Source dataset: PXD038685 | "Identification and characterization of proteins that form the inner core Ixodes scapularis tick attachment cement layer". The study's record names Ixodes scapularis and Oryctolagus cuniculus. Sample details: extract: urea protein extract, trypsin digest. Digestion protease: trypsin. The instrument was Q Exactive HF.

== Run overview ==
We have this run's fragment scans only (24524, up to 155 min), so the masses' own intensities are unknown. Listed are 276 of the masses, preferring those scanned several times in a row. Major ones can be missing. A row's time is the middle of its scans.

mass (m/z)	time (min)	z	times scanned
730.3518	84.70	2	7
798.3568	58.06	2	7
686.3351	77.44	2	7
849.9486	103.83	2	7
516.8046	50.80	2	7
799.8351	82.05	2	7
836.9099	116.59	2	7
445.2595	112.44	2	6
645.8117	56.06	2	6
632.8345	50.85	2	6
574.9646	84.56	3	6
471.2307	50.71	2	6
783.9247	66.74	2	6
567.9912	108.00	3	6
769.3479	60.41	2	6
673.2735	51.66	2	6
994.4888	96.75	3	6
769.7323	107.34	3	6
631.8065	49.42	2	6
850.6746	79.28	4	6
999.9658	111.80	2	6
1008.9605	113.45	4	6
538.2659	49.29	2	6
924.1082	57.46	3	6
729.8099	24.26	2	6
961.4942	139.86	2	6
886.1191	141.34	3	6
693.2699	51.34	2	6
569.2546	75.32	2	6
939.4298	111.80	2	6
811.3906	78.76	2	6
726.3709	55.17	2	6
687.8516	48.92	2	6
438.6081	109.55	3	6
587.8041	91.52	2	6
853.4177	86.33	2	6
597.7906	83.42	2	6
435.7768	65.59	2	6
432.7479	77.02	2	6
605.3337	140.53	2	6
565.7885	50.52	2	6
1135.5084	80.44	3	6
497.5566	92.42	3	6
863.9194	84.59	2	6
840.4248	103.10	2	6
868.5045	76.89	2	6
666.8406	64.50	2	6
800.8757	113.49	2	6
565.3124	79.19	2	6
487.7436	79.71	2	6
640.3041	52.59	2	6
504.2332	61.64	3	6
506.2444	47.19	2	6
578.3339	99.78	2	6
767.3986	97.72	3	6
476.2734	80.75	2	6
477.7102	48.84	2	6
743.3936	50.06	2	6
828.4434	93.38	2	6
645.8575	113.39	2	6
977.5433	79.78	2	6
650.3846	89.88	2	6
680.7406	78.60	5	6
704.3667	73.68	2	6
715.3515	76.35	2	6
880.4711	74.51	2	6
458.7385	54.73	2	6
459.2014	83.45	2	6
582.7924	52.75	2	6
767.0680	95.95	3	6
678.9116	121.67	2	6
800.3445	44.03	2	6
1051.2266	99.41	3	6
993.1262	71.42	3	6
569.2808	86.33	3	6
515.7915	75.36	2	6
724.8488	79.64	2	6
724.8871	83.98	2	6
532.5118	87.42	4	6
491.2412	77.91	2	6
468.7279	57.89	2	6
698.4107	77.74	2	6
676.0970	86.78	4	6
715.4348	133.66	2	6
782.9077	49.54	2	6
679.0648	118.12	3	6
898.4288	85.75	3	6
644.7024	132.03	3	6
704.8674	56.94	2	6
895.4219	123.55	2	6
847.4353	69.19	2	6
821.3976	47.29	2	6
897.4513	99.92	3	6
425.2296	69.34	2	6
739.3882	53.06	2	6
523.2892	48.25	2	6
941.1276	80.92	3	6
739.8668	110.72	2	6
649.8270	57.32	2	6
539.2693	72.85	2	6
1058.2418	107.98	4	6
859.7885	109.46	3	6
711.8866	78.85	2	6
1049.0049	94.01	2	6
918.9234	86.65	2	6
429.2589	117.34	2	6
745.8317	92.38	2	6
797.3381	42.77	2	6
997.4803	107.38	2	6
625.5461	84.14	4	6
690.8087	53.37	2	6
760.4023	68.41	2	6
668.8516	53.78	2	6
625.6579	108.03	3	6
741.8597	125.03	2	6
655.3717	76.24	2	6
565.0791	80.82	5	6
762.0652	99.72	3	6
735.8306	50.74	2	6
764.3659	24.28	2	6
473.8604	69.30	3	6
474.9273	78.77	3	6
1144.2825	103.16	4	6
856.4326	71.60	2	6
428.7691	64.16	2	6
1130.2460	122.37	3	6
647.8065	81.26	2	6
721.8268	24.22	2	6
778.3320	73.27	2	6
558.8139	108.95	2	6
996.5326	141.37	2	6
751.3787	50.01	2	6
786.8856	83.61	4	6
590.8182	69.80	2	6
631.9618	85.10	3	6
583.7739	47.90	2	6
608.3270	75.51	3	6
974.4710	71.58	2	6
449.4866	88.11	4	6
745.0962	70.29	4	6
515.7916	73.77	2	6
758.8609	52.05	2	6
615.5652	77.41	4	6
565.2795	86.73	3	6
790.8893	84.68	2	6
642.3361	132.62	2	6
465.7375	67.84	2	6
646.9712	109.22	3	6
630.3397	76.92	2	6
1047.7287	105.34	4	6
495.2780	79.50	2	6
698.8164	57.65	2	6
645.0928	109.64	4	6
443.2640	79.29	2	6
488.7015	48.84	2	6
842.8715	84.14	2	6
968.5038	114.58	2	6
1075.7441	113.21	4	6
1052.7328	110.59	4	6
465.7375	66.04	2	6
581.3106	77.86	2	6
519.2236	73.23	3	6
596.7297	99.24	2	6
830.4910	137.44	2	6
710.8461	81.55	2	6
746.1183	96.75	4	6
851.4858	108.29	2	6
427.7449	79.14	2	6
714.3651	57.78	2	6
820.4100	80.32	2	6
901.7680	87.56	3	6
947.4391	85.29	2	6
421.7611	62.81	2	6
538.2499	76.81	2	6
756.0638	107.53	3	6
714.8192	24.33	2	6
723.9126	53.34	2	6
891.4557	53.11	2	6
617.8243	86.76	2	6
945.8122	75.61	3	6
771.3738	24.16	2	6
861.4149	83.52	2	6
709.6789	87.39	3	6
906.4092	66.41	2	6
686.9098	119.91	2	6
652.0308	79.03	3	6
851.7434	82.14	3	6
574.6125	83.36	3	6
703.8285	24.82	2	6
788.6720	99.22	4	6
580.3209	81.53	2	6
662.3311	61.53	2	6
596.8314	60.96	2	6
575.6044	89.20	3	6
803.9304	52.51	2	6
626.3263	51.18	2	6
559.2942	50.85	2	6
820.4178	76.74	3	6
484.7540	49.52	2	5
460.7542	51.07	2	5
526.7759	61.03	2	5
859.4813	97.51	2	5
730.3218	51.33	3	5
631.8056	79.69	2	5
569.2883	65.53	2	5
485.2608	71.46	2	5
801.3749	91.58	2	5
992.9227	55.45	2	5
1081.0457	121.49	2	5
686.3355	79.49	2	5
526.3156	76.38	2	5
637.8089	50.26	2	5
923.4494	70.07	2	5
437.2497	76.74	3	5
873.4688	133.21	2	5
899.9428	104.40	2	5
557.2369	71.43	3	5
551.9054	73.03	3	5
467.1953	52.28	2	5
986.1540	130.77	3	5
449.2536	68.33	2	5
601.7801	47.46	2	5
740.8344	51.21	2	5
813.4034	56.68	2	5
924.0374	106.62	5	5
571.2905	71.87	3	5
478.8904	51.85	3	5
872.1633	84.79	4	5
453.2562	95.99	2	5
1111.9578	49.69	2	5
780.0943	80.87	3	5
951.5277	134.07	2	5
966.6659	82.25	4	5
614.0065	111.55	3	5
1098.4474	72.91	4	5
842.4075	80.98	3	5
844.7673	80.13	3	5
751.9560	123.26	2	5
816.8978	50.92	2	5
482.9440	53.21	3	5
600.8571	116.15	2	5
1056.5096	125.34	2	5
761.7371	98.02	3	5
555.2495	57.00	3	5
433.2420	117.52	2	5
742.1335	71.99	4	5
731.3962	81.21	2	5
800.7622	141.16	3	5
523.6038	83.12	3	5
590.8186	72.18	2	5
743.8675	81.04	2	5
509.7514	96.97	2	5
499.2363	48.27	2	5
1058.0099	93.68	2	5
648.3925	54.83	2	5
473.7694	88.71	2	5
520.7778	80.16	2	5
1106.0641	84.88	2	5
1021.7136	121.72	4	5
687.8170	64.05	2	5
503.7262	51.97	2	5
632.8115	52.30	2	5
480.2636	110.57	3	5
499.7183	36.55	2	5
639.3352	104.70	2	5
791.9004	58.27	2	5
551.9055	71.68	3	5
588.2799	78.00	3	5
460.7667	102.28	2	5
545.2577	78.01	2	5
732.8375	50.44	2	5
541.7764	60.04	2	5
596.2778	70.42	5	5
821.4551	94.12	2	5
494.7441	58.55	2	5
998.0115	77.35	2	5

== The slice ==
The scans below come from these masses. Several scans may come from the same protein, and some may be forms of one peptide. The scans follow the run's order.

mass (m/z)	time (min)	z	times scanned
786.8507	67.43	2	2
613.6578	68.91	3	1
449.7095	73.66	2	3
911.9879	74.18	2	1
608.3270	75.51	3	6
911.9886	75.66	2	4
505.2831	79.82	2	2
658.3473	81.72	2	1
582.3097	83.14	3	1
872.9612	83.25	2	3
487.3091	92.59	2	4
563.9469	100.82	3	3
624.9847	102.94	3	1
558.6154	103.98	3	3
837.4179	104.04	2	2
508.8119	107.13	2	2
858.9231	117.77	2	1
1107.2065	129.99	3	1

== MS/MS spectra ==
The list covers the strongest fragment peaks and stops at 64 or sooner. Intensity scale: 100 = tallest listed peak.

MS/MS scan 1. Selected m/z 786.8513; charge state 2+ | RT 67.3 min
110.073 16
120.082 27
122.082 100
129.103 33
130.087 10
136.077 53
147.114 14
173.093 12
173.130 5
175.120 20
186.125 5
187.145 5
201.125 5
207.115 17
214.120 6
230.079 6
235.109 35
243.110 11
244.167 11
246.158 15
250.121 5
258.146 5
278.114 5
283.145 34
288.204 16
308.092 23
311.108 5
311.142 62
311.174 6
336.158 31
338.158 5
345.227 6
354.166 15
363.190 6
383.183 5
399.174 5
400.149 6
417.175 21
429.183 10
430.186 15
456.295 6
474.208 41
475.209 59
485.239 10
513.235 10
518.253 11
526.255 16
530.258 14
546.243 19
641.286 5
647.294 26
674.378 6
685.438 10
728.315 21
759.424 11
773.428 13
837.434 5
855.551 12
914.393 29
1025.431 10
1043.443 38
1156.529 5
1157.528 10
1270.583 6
Shortlist:
1. SSQNIEWSDYSEK, 99%
From: Vitellogenin domain-containing protein (IscW_ISCW004526, B7PH02)
Fragment assignments:
129.10 → y1-H2O
130.09 → y1-NH3
136.08 → imm. Y
147.11 → y1
258.15 → y2-H2O
363.19 → y3
400.15 → b4-NH3
417.18 → b4
485.24 → internal QNIE
513.24 → b5-NH3
526.26 → y4
530.26 → b5
641.29 → y5
728.32 → y6
914.39 → y7
1025.43 → y8-H2O
1043.44 → y8
1156.53 → y9
1270.58 → y10

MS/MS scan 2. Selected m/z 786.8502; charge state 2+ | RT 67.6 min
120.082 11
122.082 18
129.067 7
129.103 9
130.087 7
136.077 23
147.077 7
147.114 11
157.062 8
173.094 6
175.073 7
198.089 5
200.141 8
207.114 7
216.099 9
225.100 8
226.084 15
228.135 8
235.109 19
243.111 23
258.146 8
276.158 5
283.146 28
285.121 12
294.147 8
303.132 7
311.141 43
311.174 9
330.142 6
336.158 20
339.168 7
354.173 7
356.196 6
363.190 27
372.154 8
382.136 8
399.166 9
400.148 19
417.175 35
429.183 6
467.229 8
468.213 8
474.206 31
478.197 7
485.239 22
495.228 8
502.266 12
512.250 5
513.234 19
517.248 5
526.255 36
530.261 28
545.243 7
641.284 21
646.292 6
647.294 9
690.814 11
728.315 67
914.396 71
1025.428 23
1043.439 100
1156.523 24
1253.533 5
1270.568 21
Same precursor as scan 1 and at about the same time. Recurring here: that scan's y3, y4, y5, y6, y7, y8, y9 and y10.
Shortlist:
1. SSQNIEWSDYSEK, 99%
From: Vitellogenin domain-containing protein (IscW_ISCW004526, B7PH02)
Fragment assignments:
129.10 → y1-H2O
130.09 → y1-NH3
136.08 → imm. Y
147.08 → a2
147.11 → y1
157.06 → b2-H2O
175.07 → b2
198.09 → internal SQ-H2O
200.14 → internal NI-CO
216.10 → internal SQ
228.14 → internal NI
243.11 → internal QN
258.15 → y2-H2O
276.16 → y2
285.12 → b3-H2O
303.13 → b3
330.14 → internal SQN
356.20 → internal QNI
363.19 → y3
399.17 → b4-H2O
400.15 → b4-NH3
417.18 → b4
485.24 → internal QNIE
502.27 → a5
512.25 → b5-H2O
513.23 → b5-NH3
526.26 → y4
530.26 → b5
641.28 → y5
690.81 → y11-H2O++
728.32 → y6
914.40 → y7
1025.43 → y8-H2O
1043.44 → y8
1156.52 → y9
1253.53 → y10-NH3
1270.57 → y10

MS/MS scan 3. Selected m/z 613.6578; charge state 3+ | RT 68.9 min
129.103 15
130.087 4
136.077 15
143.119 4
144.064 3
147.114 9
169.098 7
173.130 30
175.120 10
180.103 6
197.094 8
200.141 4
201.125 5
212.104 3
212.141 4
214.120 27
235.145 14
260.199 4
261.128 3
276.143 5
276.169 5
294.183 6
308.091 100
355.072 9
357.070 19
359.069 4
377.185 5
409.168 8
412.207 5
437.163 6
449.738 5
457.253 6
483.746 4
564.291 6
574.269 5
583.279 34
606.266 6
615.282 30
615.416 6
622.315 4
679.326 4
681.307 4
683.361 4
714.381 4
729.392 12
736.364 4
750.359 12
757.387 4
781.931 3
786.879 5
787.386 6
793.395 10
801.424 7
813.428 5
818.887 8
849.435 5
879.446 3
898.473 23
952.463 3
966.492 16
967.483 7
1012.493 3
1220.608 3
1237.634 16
Shortlist:
1. VNIM[+15.9949]KPNQPSGSIYFK, 99%
From: Vitellogenin domain-containing protein (IscW_ISCW004526, B7PH02)
Fragment assignments:
129.10 → y1-H2O
130.09 → y1-NH3
136.08 → imm. Y
147.11 → y1
197.09 → b2-NH3
214.12 → b2
294.18 → y2
449.74 → y8++
457.25 → y3
583.28 → b11-NH3++
683.36 → y12++
714.38 → y6
801.42 → y7
813.43 → b7
898.47 → y8
1220.61 → y11-NH3
1237.63 → y11

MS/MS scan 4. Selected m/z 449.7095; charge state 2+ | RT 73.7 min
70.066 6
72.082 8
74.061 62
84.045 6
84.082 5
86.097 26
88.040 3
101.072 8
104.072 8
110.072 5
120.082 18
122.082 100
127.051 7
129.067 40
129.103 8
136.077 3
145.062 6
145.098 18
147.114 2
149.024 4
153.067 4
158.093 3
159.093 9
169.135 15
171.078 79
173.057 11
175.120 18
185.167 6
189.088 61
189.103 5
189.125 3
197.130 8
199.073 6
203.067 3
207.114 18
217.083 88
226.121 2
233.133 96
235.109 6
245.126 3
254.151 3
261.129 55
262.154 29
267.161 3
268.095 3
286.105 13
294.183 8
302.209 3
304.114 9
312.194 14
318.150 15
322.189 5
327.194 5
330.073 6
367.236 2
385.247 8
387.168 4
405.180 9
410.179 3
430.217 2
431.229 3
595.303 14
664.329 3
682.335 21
Shortlist:
1. TDSFWSR, 95%
From: Vitellogenin domain-containing protein (IscW_ISCW004526, B7PH02)
Fragment assignments:
74.06 → a1
88.04 → imm. D
120.08 → imm. F
158.09 → y1-NH3
159.09 → imm. W
175.12 → y1
189.09 → a2
199.07 → b2-H2O
217.08 → b2
245.13 → y2-NH3
262.15 → y2
286.11 → b3-H2O
304.11 → b3
595.30 → y4
664.33 → y5-H2O
682.34 → y5

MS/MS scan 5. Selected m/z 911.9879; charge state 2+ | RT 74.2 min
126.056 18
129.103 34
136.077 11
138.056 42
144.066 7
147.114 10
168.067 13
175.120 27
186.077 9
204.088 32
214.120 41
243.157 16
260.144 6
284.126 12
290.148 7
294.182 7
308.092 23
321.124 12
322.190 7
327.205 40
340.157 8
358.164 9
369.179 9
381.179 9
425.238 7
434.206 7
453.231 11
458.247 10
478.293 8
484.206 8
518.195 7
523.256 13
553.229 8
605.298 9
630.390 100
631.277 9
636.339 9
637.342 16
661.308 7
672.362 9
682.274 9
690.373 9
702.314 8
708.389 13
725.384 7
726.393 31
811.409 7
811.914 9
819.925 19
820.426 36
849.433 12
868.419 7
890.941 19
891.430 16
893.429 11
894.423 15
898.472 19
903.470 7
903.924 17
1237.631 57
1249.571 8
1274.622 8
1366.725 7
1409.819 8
Compared with scan 3, this peptide measures about 15.99 Da lighter. The peaks in common include that scan's b2, y1, y2, y8 and y11.
Shortlist:
1. VNIMKPNQPSGSIYFK, 99%
From: Vitellogenin domain-containing protein (IscW_ISCW004526, B7PH02)
Fragment assignments:
129.10 → y1-H2O
136.08 → imm. Y
147.11 → y1
214.12 → b2
294.18 → y2
327.21 → b3
458.25 → b4
605.30 → internal PSGSIY
898.47 → y8
903.47 → prec-NH3++
1237.63 → y11
1366.73 → b13

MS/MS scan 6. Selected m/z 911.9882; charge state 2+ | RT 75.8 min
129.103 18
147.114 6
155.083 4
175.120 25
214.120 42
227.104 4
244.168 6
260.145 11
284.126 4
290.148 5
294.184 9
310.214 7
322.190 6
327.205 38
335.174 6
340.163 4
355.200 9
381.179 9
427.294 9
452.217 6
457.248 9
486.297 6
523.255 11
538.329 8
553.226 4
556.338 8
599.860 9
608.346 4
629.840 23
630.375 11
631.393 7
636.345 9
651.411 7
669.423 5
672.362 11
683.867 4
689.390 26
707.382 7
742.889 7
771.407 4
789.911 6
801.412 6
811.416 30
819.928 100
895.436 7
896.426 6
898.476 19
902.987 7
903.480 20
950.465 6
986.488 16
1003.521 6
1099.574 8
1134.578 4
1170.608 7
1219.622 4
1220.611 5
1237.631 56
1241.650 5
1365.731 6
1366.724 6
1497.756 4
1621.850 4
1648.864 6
The same precursor as scan 5, but 2 min later. Shared peaks include that scan's b2, b3, b13, y1, y2, y8 and y11.
Shortlist:
1. VNIMKPNQPSGSIYFK, 99%
From: Vitellogenin domain-containing protein (IscW_ISCW004526, B7PH02)
Fragment assignments:
129.10 → y1-H2O
147.11 → y1
214.12 → b2
294.18 → y2
327.21 → b3
340.16 → internal PNQ
457.25 → y3
683.87 → b13++
898.48 → y8
902.99 → prec-H2O++
903.48 → prec-NH3++
1219.62 → y11-H2O
1220.61 → y11-NH3
1237.63 → y11
1365.73 → y12
1366.72 → b13

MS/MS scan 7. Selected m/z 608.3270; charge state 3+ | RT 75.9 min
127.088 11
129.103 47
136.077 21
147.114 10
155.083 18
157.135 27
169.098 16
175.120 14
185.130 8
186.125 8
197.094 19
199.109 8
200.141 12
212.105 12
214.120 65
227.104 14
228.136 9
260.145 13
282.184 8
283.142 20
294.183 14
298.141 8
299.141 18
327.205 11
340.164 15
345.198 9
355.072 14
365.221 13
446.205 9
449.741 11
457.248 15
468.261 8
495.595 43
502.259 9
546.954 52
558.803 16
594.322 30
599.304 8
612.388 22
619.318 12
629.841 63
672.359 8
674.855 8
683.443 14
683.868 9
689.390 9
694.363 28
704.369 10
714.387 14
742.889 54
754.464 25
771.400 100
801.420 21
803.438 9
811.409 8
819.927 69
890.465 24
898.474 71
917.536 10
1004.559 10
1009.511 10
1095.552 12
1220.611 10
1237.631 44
Same neutral mass as scan 5, at another charge, but 2 min later. Recurring here: that scan's b2, b3, y1, y2, y8 and y11.
Shortlist:
1. VNIMKPNQPSGSIYFK, 99%
From: Vitellogenin domain-containing protein (IscW_ISCW004526, B7PH02)
Fragment assignments:
129.10 → y1-H2O
136.08 → imm. Y
147.11 → y1
186.13 → a2
197.09 → b2-NH3
214.12 → b2
294.18 → y2
327.21 → b3
340.16 → internal PNQ
449.74 → y8++
457.25 → y3
468.26 → internal KPNQ
619.32 → y11++
674.86 → b13-H2O++
683.87 → b13++
714.39 → y6
801.42 → y7
898.47 → y8
1009.51 → y9-NH3
1220.61 → y11-NH3
1237.63 → y11

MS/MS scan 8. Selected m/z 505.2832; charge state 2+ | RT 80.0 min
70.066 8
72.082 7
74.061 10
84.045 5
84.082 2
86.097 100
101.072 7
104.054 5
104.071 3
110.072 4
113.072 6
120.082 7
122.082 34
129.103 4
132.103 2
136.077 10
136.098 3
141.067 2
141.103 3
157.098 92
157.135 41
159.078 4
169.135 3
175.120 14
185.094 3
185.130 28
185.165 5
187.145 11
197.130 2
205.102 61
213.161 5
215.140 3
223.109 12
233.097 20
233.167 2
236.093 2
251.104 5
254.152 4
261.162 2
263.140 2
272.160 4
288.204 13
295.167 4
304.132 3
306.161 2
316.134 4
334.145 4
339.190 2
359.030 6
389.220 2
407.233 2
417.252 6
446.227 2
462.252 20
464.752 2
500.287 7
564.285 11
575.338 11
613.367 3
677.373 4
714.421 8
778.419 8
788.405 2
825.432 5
Shortlist:
1. IASYLGVMR, 99%
From: Vitellogenin domain-containing protein (IscW_ISCW004526, B7PH02)
Fragment assignments:
72.08 → imm. V
86.10 → imm. L/I
104.05 → imm. M
136.08 → imm. Y
157.14 → a2
175.12 → y1
185.13 → b2
254.15 → b3-H2O
272.16 → b3
306.16 → y2
462.25 → y4
575.34 → y5
825.43 → y7
Another precursor seems to contribute: TMTLM[+15.9949]EIR (2+), giving b2 233.10, y2 288.20, b3 334.15, y4 564.29, y5 677.37, y6 778.42

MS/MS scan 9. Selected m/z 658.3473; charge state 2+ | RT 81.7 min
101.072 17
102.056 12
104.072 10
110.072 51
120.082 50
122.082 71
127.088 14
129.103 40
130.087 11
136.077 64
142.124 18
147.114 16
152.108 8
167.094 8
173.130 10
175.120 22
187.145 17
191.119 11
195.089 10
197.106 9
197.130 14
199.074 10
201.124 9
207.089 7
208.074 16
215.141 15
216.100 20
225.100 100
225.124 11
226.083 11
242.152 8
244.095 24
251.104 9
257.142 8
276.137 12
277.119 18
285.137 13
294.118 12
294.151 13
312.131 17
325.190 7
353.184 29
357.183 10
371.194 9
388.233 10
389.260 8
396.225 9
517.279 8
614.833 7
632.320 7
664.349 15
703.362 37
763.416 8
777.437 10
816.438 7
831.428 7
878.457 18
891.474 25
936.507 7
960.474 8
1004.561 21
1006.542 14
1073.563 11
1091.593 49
Shortlist:
1. SHSINLFEVGGR, 99%
From: Vitellogenin domain-containing protein (IscW_ISCW004526, B7PH02)
Fragment assignments:
102.06 → imm. E
110.07 → imm. H
120.08 → imm. F
175.12 → y1
197.11 → a2
207.09 → b2-H2O
225.10 → b2
294.12 → b3-H2O
312.13 → b3
388.23 → y4
517.28 → y5
614.83 → y11++
664.35 → y6
777.44 → y7
891.47 → y8
1004.56 → y9
1091.59 → y10

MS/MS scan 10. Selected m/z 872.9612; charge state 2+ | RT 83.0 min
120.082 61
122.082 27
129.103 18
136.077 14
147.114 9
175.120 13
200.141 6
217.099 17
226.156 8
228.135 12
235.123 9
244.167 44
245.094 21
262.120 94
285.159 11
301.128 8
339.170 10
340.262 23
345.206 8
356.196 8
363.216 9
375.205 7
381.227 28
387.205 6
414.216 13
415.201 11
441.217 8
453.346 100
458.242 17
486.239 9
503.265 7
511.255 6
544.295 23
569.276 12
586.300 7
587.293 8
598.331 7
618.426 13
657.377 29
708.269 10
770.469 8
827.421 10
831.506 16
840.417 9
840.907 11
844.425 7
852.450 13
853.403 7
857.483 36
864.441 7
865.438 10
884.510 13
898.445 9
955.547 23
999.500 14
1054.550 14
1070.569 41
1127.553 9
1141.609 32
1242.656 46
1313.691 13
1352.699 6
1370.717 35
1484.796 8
Shortlist:
1. FNLGATADANIIYHPK, 99%
From: Vitellogenin domain-containing protein (IscW_ISCW004526, B7PH02)
Fragment assignments:
120.08 → imm. F
129.10 → y1-H2O
136.08 → imm. Y
147.11 → y1
200.14 → internal NL-CO
226.16 → y2-H2O
228.14 → internal NL
235.12 → internal HP
244.17 → y2
245.09 → b2-NH3
262.12 → b2
285.16 → internal NLG
356.20 → internal NLGA
363.22 → y3-H2O
375.21 → b3
381.23 → y3
414.22 → b4-H2O
415.20 → b4-NH3
486.24 → b5-NH3
503.27 → b5
544.30 → y4
586.30 → b6-H2O
657.38 → y5
770.47 → y6
864.44 → prec-NH3++
884.51 → y7
955.55 → y8
1070.57 → y9
1141.61 → y10
1242.66 → y11
1313.69 → y12
1352.70 → y13-H2O
1370.72 → y13

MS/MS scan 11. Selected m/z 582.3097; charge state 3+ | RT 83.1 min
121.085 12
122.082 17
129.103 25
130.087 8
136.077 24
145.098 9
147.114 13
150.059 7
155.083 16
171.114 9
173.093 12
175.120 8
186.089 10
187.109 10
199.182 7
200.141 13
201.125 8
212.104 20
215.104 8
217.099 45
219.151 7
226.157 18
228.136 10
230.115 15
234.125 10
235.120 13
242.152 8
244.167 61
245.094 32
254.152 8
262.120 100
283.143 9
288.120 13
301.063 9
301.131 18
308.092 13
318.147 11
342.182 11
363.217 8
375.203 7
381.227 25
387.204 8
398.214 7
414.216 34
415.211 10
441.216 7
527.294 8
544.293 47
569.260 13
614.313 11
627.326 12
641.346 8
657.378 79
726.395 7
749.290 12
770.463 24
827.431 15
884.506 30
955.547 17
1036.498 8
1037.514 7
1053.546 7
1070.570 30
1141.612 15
The same neutral mass as scan 10, at another charge and at about the same time. Recurring here: that scan's y3, y4, y5, y6, y7, y8, y9 and y10.
Shortlist:
1. FNLGATADANIIYHPK, 99%
From: Vitellogenin domain-containing protein (IscW_ISCW004526, B7PH02)
Fragment assignments:
129.10 → y1-H2O
130.09 → y1-NH3
136.08 → imm. Y
145.10 → internal AT-CO
147.11 → y1
155.08 → internal AT-H2O
171.11 → internal LG
173.09 → internal AT
186.09 → internal AN
200.14 → internal NL-CO
212.10 → internal GAT-H2O
226.16 → y2-H2O
228.14 → internal NL
230.12 → internal GAT
234.13 → a2
235.12 → internal HP
242.15 → internal LGA
244.17 → y2
245.09 → b2-NH3
262.12 → b2
288.12 → internal TAD
301.13 → internal YH
363.22 → y3-H2O
375.20 → b3
381.23 → y3
414.22 → b4-H2O
544.29 → y4
657.38 → y5
770.46 → y6
884.51 → y7
955.55 → y8
1053.55 → y9-NH3
1070.57 → y9
1141.61 → y10

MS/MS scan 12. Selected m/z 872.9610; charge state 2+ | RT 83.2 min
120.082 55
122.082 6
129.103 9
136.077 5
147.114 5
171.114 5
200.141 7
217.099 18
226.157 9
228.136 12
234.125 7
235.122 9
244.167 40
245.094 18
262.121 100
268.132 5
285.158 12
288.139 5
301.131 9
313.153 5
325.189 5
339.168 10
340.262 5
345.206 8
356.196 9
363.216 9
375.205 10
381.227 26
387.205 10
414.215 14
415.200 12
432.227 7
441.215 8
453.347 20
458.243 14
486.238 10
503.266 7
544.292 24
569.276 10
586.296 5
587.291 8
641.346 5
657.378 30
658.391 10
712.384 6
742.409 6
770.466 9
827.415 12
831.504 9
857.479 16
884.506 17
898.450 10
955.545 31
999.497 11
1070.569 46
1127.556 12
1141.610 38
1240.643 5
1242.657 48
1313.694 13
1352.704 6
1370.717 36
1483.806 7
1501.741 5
Same neutral mass as scan 11, in a different charge state and at about the same time. The peaks in common include that scan's y3, y4, y5, y6, y7, y8, y9 and y10.
Shortlist:
1. FNLGATADANIIYHPK, 99%
From: Vitellogenin domain-containing protein (IscW_ISCW004526, B7PH02)
Fragment assignments:
120.08 → imm. F
129.10 → y1-H2O
136.08 → imm. Y
147.11 → y1
171.11 → internal LG
200.14 → internal NL-CO
226.16 → y2-H2O
228.14 → internal NL
234.13 → a2
235.12 → internal HP
244.17 → y2
245.09 → b2-NH3
262.12 → b2
285.16 → internal NLG
301.13 → internal YH
356.20 → internal NLGA
363.22 → y3-H2O
375.21 → b3
381.23 → y3
414.22 → b4-H2O
415.20 → b4-NH3
432.23 → b4
486.24 → b5-NH3
503.27 → b5
544.29 → y4
587.29 → b6-NH3
657.38 → y5
742.41 → y14++
770.47 → y6
884.51 → y7
955.55 → y8
1070.57 → y9
1141.61 → y10
1242.66 → y11
1313.69 → y12
1352.70 → y13-H2O
1370.72 → y13
1483.81 → y14

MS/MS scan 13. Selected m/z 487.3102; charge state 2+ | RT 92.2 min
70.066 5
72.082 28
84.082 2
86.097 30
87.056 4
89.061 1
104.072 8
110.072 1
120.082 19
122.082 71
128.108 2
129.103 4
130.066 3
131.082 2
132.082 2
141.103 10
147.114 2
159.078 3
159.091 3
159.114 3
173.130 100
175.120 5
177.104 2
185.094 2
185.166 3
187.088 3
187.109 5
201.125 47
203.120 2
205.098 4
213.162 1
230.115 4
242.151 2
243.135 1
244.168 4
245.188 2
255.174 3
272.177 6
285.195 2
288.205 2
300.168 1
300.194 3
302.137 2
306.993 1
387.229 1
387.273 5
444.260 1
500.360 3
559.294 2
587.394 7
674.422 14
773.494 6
Shortlist:
1. SLVSSLVIR, 99%
From: Vitellogenin domain-containing protein (IscW_ISCW004526, B7PH02)
Fragment assignments:
72.08 → imm. V
86.10 → imm. L/I
159.11 → internal VS-CO
173.13 → a2
175.12 → y1
185.17 → internal LV-CO
187.11 → internal VS
201.13 → b2
213.16 → internal LV
285.20 → y5-H2O++
288.21 → y2
300.19 → b3
387.23 → b4
387.27 → y3
500.36 → y4
587.39 → y5
674.42 → y6
773.49 → y7

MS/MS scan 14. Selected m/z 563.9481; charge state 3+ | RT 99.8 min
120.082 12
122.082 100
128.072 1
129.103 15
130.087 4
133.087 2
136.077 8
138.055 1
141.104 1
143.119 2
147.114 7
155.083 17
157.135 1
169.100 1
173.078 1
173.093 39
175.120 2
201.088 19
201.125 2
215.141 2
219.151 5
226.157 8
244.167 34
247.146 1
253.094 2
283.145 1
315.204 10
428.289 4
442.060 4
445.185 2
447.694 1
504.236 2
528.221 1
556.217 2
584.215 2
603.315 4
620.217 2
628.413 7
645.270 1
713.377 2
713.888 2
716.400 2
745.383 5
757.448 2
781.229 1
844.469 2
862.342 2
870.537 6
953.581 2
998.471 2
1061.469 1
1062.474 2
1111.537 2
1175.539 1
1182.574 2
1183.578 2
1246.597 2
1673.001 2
Shortlist:
1. AEGYDHM[+15.9949]LESLLAPK, 98%
From: Vitellogenin domain-containing protein (IscW_ISCW004526, B7PH02)
Fragment assignments:
129.10 → y1-H2O
130.09 → y1-NH3
136.08 → imm. Y
147.11 → y1
173.09 → a2
201.09 → b2
226.16 → y2-H2O
244.17 → y2
315.20 → y3
428.29 → y4
628.41 → y6
713.38 → y13-CH4SO++
745.38 → y13++
757.45 → y7
870.54 → y8

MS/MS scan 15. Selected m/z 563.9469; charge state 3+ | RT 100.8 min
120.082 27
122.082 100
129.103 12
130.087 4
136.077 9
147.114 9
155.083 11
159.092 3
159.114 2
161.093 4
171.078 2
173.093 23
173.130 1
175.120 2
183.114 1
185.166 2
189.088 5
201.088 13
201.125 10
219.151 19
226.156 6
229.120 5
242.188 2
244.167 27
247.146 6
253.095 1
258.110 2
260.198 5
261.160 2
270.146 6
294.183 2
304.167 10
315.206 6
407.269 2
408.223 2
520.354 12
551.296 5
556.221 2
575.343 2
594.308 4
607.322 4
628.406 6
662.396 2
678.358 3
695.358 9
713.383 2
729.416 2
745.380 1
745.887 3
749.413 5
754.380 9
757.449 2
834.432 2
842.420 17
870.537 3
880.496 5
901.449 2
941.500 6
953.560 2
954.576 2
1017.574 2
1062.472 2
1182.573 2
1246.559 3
Same precursor as scan 14. Shared peaks include scan 14's b2, y1, y2, y3, y6, y7, y8 and y13++.
Shortlist:
1. AEGYDHM[+15.9949]LESLLAPK, 99%
From: Vitellogenin domain-containing protein (IscW_ISCW004526, B7PH02)
Fragment assignments:
129.10 → y1-H2O
130.09 → y1-NH3
136.08 → imm. Y
147.11 → y1
173.09 → a2
201.09 → b2
226.16 → y2-H2O
244.17 → y2
258.11 → b3
315.21 → y3
628.41 → y6
745.38 → y13++
757.45 → y7
870.54 → y8
1017.57 → y9

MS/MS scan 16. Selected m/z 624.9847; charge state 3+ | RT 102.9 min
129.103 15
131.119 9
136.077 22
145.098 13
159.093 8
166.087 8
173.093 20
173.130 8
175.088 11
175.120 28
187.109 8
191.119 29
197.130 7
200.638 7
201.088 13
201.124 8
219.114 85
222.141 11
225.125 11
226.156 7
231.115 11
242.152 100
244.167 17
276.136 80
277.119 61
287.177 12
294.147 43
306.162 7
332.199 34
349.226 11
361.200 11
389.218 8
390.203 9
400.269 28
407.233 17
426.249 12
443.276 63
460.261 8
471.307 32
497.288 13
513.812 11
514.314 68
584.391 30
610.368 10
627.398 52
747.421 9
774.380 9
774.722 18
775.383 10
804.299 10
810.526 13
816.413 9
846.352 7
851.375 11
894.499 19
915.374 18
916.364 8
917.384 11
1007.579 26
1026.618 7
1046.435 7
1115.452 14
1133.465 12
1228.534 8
Shortlist:
1. AEGYDHMLESLLAPK[+43.0058]R, 90%
From: Vitellogenin domain-containing protein (IscW_ISCW004526, B7PH02)
Fragment assignments:
136.08 → imm. Y
173.09 → a2
175.12 → y1
201.09 → b2
222.14 → y3++
426.25 → y3-NH3
443.28 → y3
497.29 → y4-NH3
514.31 → y4
610.37 → y5-NH3
627.40 → y5
804.30 → b7
917.38 → b8
1046.44 → b9
1115.45 → b10-H2O
1133.47 → b10
1228.53 → b11-H2O

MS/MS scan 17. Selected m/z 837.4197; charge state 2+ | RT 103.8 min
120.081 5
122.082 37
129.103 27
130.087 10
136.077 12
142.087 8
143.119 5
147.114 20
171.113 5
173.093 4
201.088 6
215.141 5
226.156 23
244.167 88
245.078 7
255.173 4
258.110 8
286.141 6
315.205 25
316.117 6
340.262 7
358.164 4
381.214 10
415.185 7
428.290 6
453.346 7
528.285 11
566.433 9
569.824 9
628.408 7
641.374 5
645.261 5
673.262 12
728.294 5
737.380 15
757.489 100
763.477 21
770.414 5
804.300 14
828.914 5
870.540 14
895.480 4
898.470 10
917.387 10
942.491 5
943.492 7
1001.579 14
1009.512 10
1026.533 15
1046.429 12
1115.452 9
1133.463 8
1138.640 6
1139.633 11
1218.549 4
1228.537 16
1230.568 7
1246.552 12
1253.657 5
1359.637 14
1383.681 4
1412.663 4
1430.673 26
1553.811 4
Compared with scan 15, this peptide measures about 15.99 Da lighter. Shared peaks include scan 15's b2, b3, y1, y2, y3, y6 and y8. Shifted by that mass, divided by the ion's charge: that scan's y9 to 1001.58, y13++ to 737.38.
Shortlist:
1. AEGYDHMLESLLAPK, 99%
From: Vitellogenin domain-containing protein (IscW_ISCW004526, B7PH02)
Fragment assignments:
129.10 → y1-H2O
130.09 → y1-NH3
136.08 → imm. Y
147.11 → y1
173.09 → a2
201.09 → b2
226.16 → y2-H2O
244.17 → y2
258.11 → b3
315.21 → y3
428.29 → y4
569.82 → y10++
628.41 → y6
673.26 → b6
737.38 → y13++
804.30 → b7
828.91 → prec-NH3++
870.54 → y8
917.39 → b8
1001.58 → y9
1046.43 → b9
1115.45 → b10-H2O
1133.46 → b10
1138.64 → y10
1218.55 → a11
1228.54 → b11-H2O
1246.55 → b11
1253.66 → y11
1359.64 → b12
1412.66 → b13-H2O
1430.67 → b13

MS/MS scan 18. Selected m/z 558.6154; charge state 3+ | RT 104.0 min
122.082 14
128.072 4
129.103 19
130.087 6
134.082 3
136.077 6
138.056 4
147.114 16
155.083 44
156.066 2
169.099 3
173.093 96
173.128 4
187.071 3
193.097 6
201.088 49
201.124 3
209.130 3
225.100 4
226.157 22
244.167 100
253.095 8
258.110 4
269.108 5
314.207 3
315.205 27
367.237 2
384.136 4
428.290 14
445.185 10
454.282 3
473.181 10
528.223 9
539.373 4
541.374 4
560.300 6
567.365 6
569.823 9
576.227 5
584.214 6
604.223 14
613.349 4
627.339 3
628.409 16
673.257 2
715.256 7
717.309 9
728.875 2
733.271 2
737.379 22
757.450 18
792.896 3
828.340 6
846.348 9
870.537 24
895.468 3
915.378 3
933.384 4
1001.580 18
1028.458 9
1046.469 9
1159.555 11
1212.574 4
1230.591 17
The same neutral mass as scan 17, at another charge and at about the same time. The peaks in common include that scan's y2, y3, y4, y6, y8, y9, y10++ and y13++.
Shortlist:
1. AEGYDHMLESLLAPK, 99%
From: Vitellogenin domain-containing protein (IscW_ISCW004526, B7PH02)
Fragment assignments:
129.10 → y1-H2O
130.09 → y1-NH3
136.08 → imm. Y
147.11 → y1
169.10 → internal AP
173.09 → a2
187.07 → internal EG
201.09 → b2
201.12 → internal SL
225.10 → internal DH-CO
226.16 → y2-H2O
244.17 → y2
253.10 → internal DH
258.11 → b3
269.11 → internal HM
314.21 → internal SLL
315.21 → y3
384.14 → internal DHM
428.29 → y4
473.18 → internal GYDH
541.37 → y5
569.82 → y10++
627.34 → y11++
628.41 → y6
673.26 → b6
737.38 → y13++
757.45 → y7
792.90 → y14-H2O++
870.54 → y8
1001.58 → y9

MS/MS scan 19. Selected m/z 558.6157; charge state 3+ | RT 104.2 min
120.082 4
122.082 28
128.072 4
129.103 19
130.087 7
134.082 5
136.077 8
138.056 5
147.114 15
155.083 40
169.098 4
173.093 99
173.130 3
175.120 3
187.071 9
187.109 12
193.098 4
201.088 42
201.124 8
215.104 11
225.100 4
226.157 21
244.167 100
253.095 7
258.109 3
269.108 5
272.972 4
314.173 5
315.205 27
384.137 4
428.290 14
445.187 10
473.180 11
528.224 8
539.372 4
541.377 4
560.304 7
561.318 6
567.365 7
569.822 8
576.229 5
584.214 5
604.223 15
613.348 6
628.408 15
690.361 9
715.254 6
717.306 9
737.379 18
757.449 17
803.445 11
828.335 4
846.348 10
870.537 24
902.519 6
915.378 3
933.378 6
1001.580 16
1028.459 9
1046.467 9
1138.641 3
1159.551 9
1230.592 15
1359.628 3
Same neutral mass as scan 17, in a different charge state and at about the same time. The peaks in common include that scan's y3, y4, y6, y8, y9, y10, y10++ and y13++.
Shortlist:
1. AEGYDHMLESLLAPK, 99%
From: Vitellogenin domain-containing protein (IscW_ISCW004526, B7PH02)
Fragment assignments:
129.10 → y1-H2O
130.09 → y1-NH3
136.08 → imm. Y
147.11 → y1
169.10 → internal AP
173.09 → a2
173.13 → internal SL-CO
187.07 → internal EG
201.09 → b2
201.12 → internal SL
225.10 → internal DH-CO
226.16 → y2-H2O
244.17 → y2
253.10 → internal DH
258.11 → b3
269.11 → internal HM
315.21 → y3
384.14 → internal DHM
428.29 → y4
473.18 → internal GYDH
541.38 → y5
569.82 → y10++
628.41 → y6
737.38 → y13++
757.45 → y7
870.54 → y8
1001.58 → y9
1138.64 → y10
1359.63 → b12

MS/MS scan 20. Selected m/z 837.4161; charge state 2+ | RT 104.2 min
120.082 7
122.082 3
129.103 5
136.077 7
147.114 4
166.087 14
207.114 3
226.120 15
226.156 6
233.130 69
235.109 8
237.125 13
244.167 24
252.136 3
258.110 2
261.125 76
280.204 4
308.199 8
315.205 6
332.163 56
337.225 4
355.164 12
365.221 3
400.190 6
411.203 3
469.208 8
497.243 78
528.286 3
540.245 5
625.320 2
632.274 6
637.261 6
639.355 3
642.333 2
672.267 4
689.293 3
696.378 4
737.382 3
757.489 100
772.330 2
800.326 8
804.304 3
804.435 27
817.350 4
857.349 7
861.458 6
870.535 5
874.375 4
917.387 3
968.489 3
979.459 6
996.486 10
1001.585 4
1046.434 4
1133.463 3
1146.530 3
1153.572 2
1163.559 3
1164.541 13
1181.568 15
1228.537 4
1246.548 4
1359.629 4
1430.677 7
The same neutral mass as scan 18, at another charge and at about the same time. The peaks in common include that scan's b3, y1, y2, y3, y8, y9 and y13++.
Shortlist:
1. AEGYDHMLESLLAPK, 90%
From: Vitellogenin domain-containing protein (IscW_ISCW004526, B7PH02)
Fragment assignments:
129.10 → y1-H2O
136.08 → imm. Y
147.11 → y1
226.16 → y2-H2O
244.17 → y2
258.11 → b3
315.21 → y3
737.38 → y13++
804.30 → b7
870.54 → y8
917.39 → b8
1001.59 → y9
1046.43 → b9
1133.46 → b10
1228.54 → b11-H2O
1246.55 → b11
1359.63 → b12
1430.68 → b13

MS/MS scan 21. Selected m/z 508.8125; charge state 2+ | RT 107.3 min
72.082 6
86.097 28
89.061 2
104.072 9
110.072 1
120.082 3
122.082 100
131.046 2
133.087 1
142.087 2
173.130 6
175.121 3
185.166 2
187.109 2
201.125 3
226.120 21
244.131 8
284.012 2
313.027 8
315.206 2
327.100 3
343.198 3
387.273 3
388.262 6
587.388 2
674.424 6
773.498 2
Compared with scan 13, this peptide measures about 43.00 Da heavier. The peaks in common include that scan's y1, y3, y5, y6 and y7. Shifted by that mass: scan 13's b2 to 244.13, b3 to 343.20.
Shortlist:
1. [+43.0058]-SLVSSLVIR, 90%
From: Vitellogenin domain-containing protein (IscW_ISCW004526, B7PH02)
Fragment assignments:
72.08 → imm. V
86.10 → imm. L/I
131.05 → b1
175.12 → y1
226.12 → b2-H2O
244.13 → b2
315.21 → a3
343.20 → b3
387.27 → y3
587.39 → y5
674.42 → y6
773.50 → y7

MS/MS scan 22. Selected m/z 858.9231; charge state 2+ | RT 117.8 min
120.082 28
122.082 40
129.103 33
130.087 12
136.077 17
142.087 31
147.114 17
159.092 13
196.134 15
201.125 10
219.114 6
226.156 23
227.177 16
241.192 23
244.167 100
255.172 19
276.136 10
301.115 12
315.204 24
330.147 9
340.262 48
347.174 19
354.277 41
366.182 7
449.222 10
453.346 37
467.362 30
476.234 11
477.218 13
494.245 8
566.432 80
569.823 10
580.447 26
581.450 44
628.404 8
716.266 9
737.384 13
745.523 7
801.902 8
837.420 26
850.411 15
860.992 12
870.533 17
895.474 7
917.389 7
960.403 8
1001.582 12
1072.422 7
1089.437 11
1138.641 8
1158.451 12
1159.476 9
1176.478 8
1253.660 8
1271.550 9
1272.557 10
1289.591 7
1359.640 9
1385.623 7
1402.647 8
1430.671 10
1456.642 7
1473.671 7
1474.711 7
Compared with scan 19, the neutral mass is about 43.01 Da heavier. Shared peaks include that scan's y2, y3, y6, y8, y9, y10, y10++ and y13++. Shifted by that mass: that scan's b3 to 301.12, b12 to 1402.65.
Shortlist:
1. [+43.0058]-AEGYDHMLESLLAPK, 80%
From: Vitellogenin domain-containing protein (IscW_ISCW004526, B7PH02), if the peptide is right
Fragment assignments:
129.10 → y1-H2O
130.09 → y1-NH3
136.08 → imm. Y
147.11 → y1
226.16 → y2-H2O
244.17 → y2
301.12 → b3
315.20 → y3
569.82 → y10++
628.40 → y6
716.27 → b6
737.38 → y13++
801.90 → y14++
850.41 → prec-NH3++
870.53 → y8
960.40 → b8
1001.58 → y9
1089.44 → b9
1138.64 → y10
1158.45 → b10-H2O
1176.48 → b10
1253.66 → y11
1271.55 → b11-H2O
1272.56 → b11-H2O M+1
1402.65 → b12
1473.67 → b13

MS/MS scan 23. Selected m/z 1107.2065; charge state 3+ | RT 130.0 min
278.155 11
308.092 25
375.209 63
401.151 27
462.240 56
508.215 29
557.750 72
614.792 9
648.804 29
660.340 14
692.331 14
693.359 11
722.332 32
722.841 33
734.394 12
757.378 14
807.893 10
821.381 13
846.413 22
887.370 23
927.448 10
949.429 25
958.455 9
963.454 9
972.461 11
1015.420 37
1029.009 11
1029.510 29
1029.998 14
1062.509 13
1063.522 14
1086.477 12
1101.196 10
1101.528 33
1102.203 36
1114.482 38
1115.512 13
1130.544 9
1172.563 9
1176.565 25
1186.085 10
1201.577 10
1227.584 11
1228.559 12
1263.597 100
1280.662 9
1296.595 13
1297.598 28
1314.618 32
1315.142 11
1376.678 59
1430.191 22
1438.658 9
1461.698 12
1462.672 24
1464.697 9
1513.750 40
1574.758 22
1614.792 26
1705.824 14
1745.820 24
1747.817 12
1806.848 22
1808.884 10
Shortlist:
1. M[+15.9949]VGD[-18.0106]EQTQQVLSFIMTHLSNLQETESPMK, 80%
From: Vitellogenin domain-containing protein (IscW_ISCW004526, B7PH02), if the peptide is right
Fragment assignments:
278.16 → y2
375.21 → y3
401.15 → b4
462.24 → y4
692.33 → y6
757.38 → y13++
807.89 → y14++
821.38 → y7
887.37 → b8
949.43 → y8
963.45 → b17-H2O++
972.46 → b17++
1015.42 → b9
1029.01 → b18++
1062.51 → y9
1063.52 → b19-H2O++
1101.20 → prec-H2O+++
1101.53 → prec-NH3+++
1114.48 → b10
1176.57 → y10
1186.09 → b21++
1227.58 → b11
1263.60 → y11
1296.60 → b12-H2O
1297.60 → b12-NH3
1314.62 → b12
1376.68 → y12
1461.70 → b13
1464.70 → b26-NH3++
1513.75 → y13
1574.76 → b14
1614.79 → y14
1705.82 → b15
1745.82 → y15
1806.85 → b16

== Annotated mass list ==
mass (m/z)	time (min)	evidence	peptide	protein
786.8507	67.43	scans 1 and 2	SSQNIEWSDYSEK	Vitellogenin domain-containing protein (B7PH02)
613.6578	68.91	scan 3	VNIM[+15.9949]KPNQPSGSIYFK	Vitellogenin domain-containing protein (B7PH02)
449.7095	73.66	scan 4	TDSFWSR	Vitellogenin domain-containing protein (B7PH02)
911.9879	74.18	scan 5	VNIMKPNQPSGSIYFK	Vitellogenin domain-containing protein (B7PH02)
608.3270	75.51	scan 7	VNIMKPNQPSGSIYFK	Vitellogenin domain-containing protein (B7PH02)
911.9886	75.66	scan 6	VNIMKPNQPSGSIYFK	Vitellogenin domain-containing protein (B7PH02)
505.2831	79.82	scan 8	IASYLGVMR	Vitellogenin domain-containing protein (B7PH02)
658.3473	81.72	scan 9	SHSINLFEVGGR	Vitellogenin domain-containing protein (B7PH02)
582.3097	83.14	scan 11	FNLGATADANIIYHPK	Vitellogenin domain-containing protein (B7PH02)
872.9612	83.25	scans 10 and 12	FNLGATADANIIYHPK	Vitellogenin domain-containing protein (B7PH02)
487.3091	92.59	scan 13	SLVSSLVIR	Vitellogenin domain-containing protein (B7PH02)
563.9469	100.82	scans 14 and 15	AEGYDHM[+15.9949]LESLLAPK	Vitellogenin domain-containing protein (B7PH02)
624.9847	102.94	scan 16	AEGYDHMLESLLAPK[+43.0058]R	Vitellogenin domain-containing protein (B7PH02)
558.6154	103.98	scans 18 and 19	AEGYDHMLESLLAPK	Vitellogenin domain-containing protein (B7PH02)
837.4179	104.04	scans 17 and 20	AEGYDHMLESLLAPK	Vitellogenin domain-containing protein (B7PH02)
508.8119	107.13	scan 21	[+43.0058]-SLVSSLVIR	Vitellogenin domain-containing protein (B7PH02)
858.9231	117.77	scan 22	[+43.0058]-AEGYDHMLESLLAPK (uncertain)	Vitellogenin domain-containing protein (B7PH02), if the peptide is right
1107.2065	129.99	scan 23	M[+15.9949]VGD[-18.0106]EQTQQVLSFIMTHLSNLQETESPMK (uncertain)	Vitellogenin domain-containing protein (B7PH02), if the peptide is right

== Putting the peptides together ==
- Scans 1, 2, 3, 4, 5, 6, 7, 8, 9, 10, 11, 12, 13, 14, 15, 16, 17, 18, 19, 20 and 21: 9 peptides of Vitellogenin domain-containing protein (IscW_ISCW004526, B7PH02). These scans cover residues 441-449, 495-503, 513-541, 558-585, 593-599 and 617-632 of its 788 residues. Scans 22 and 23 may belong here too.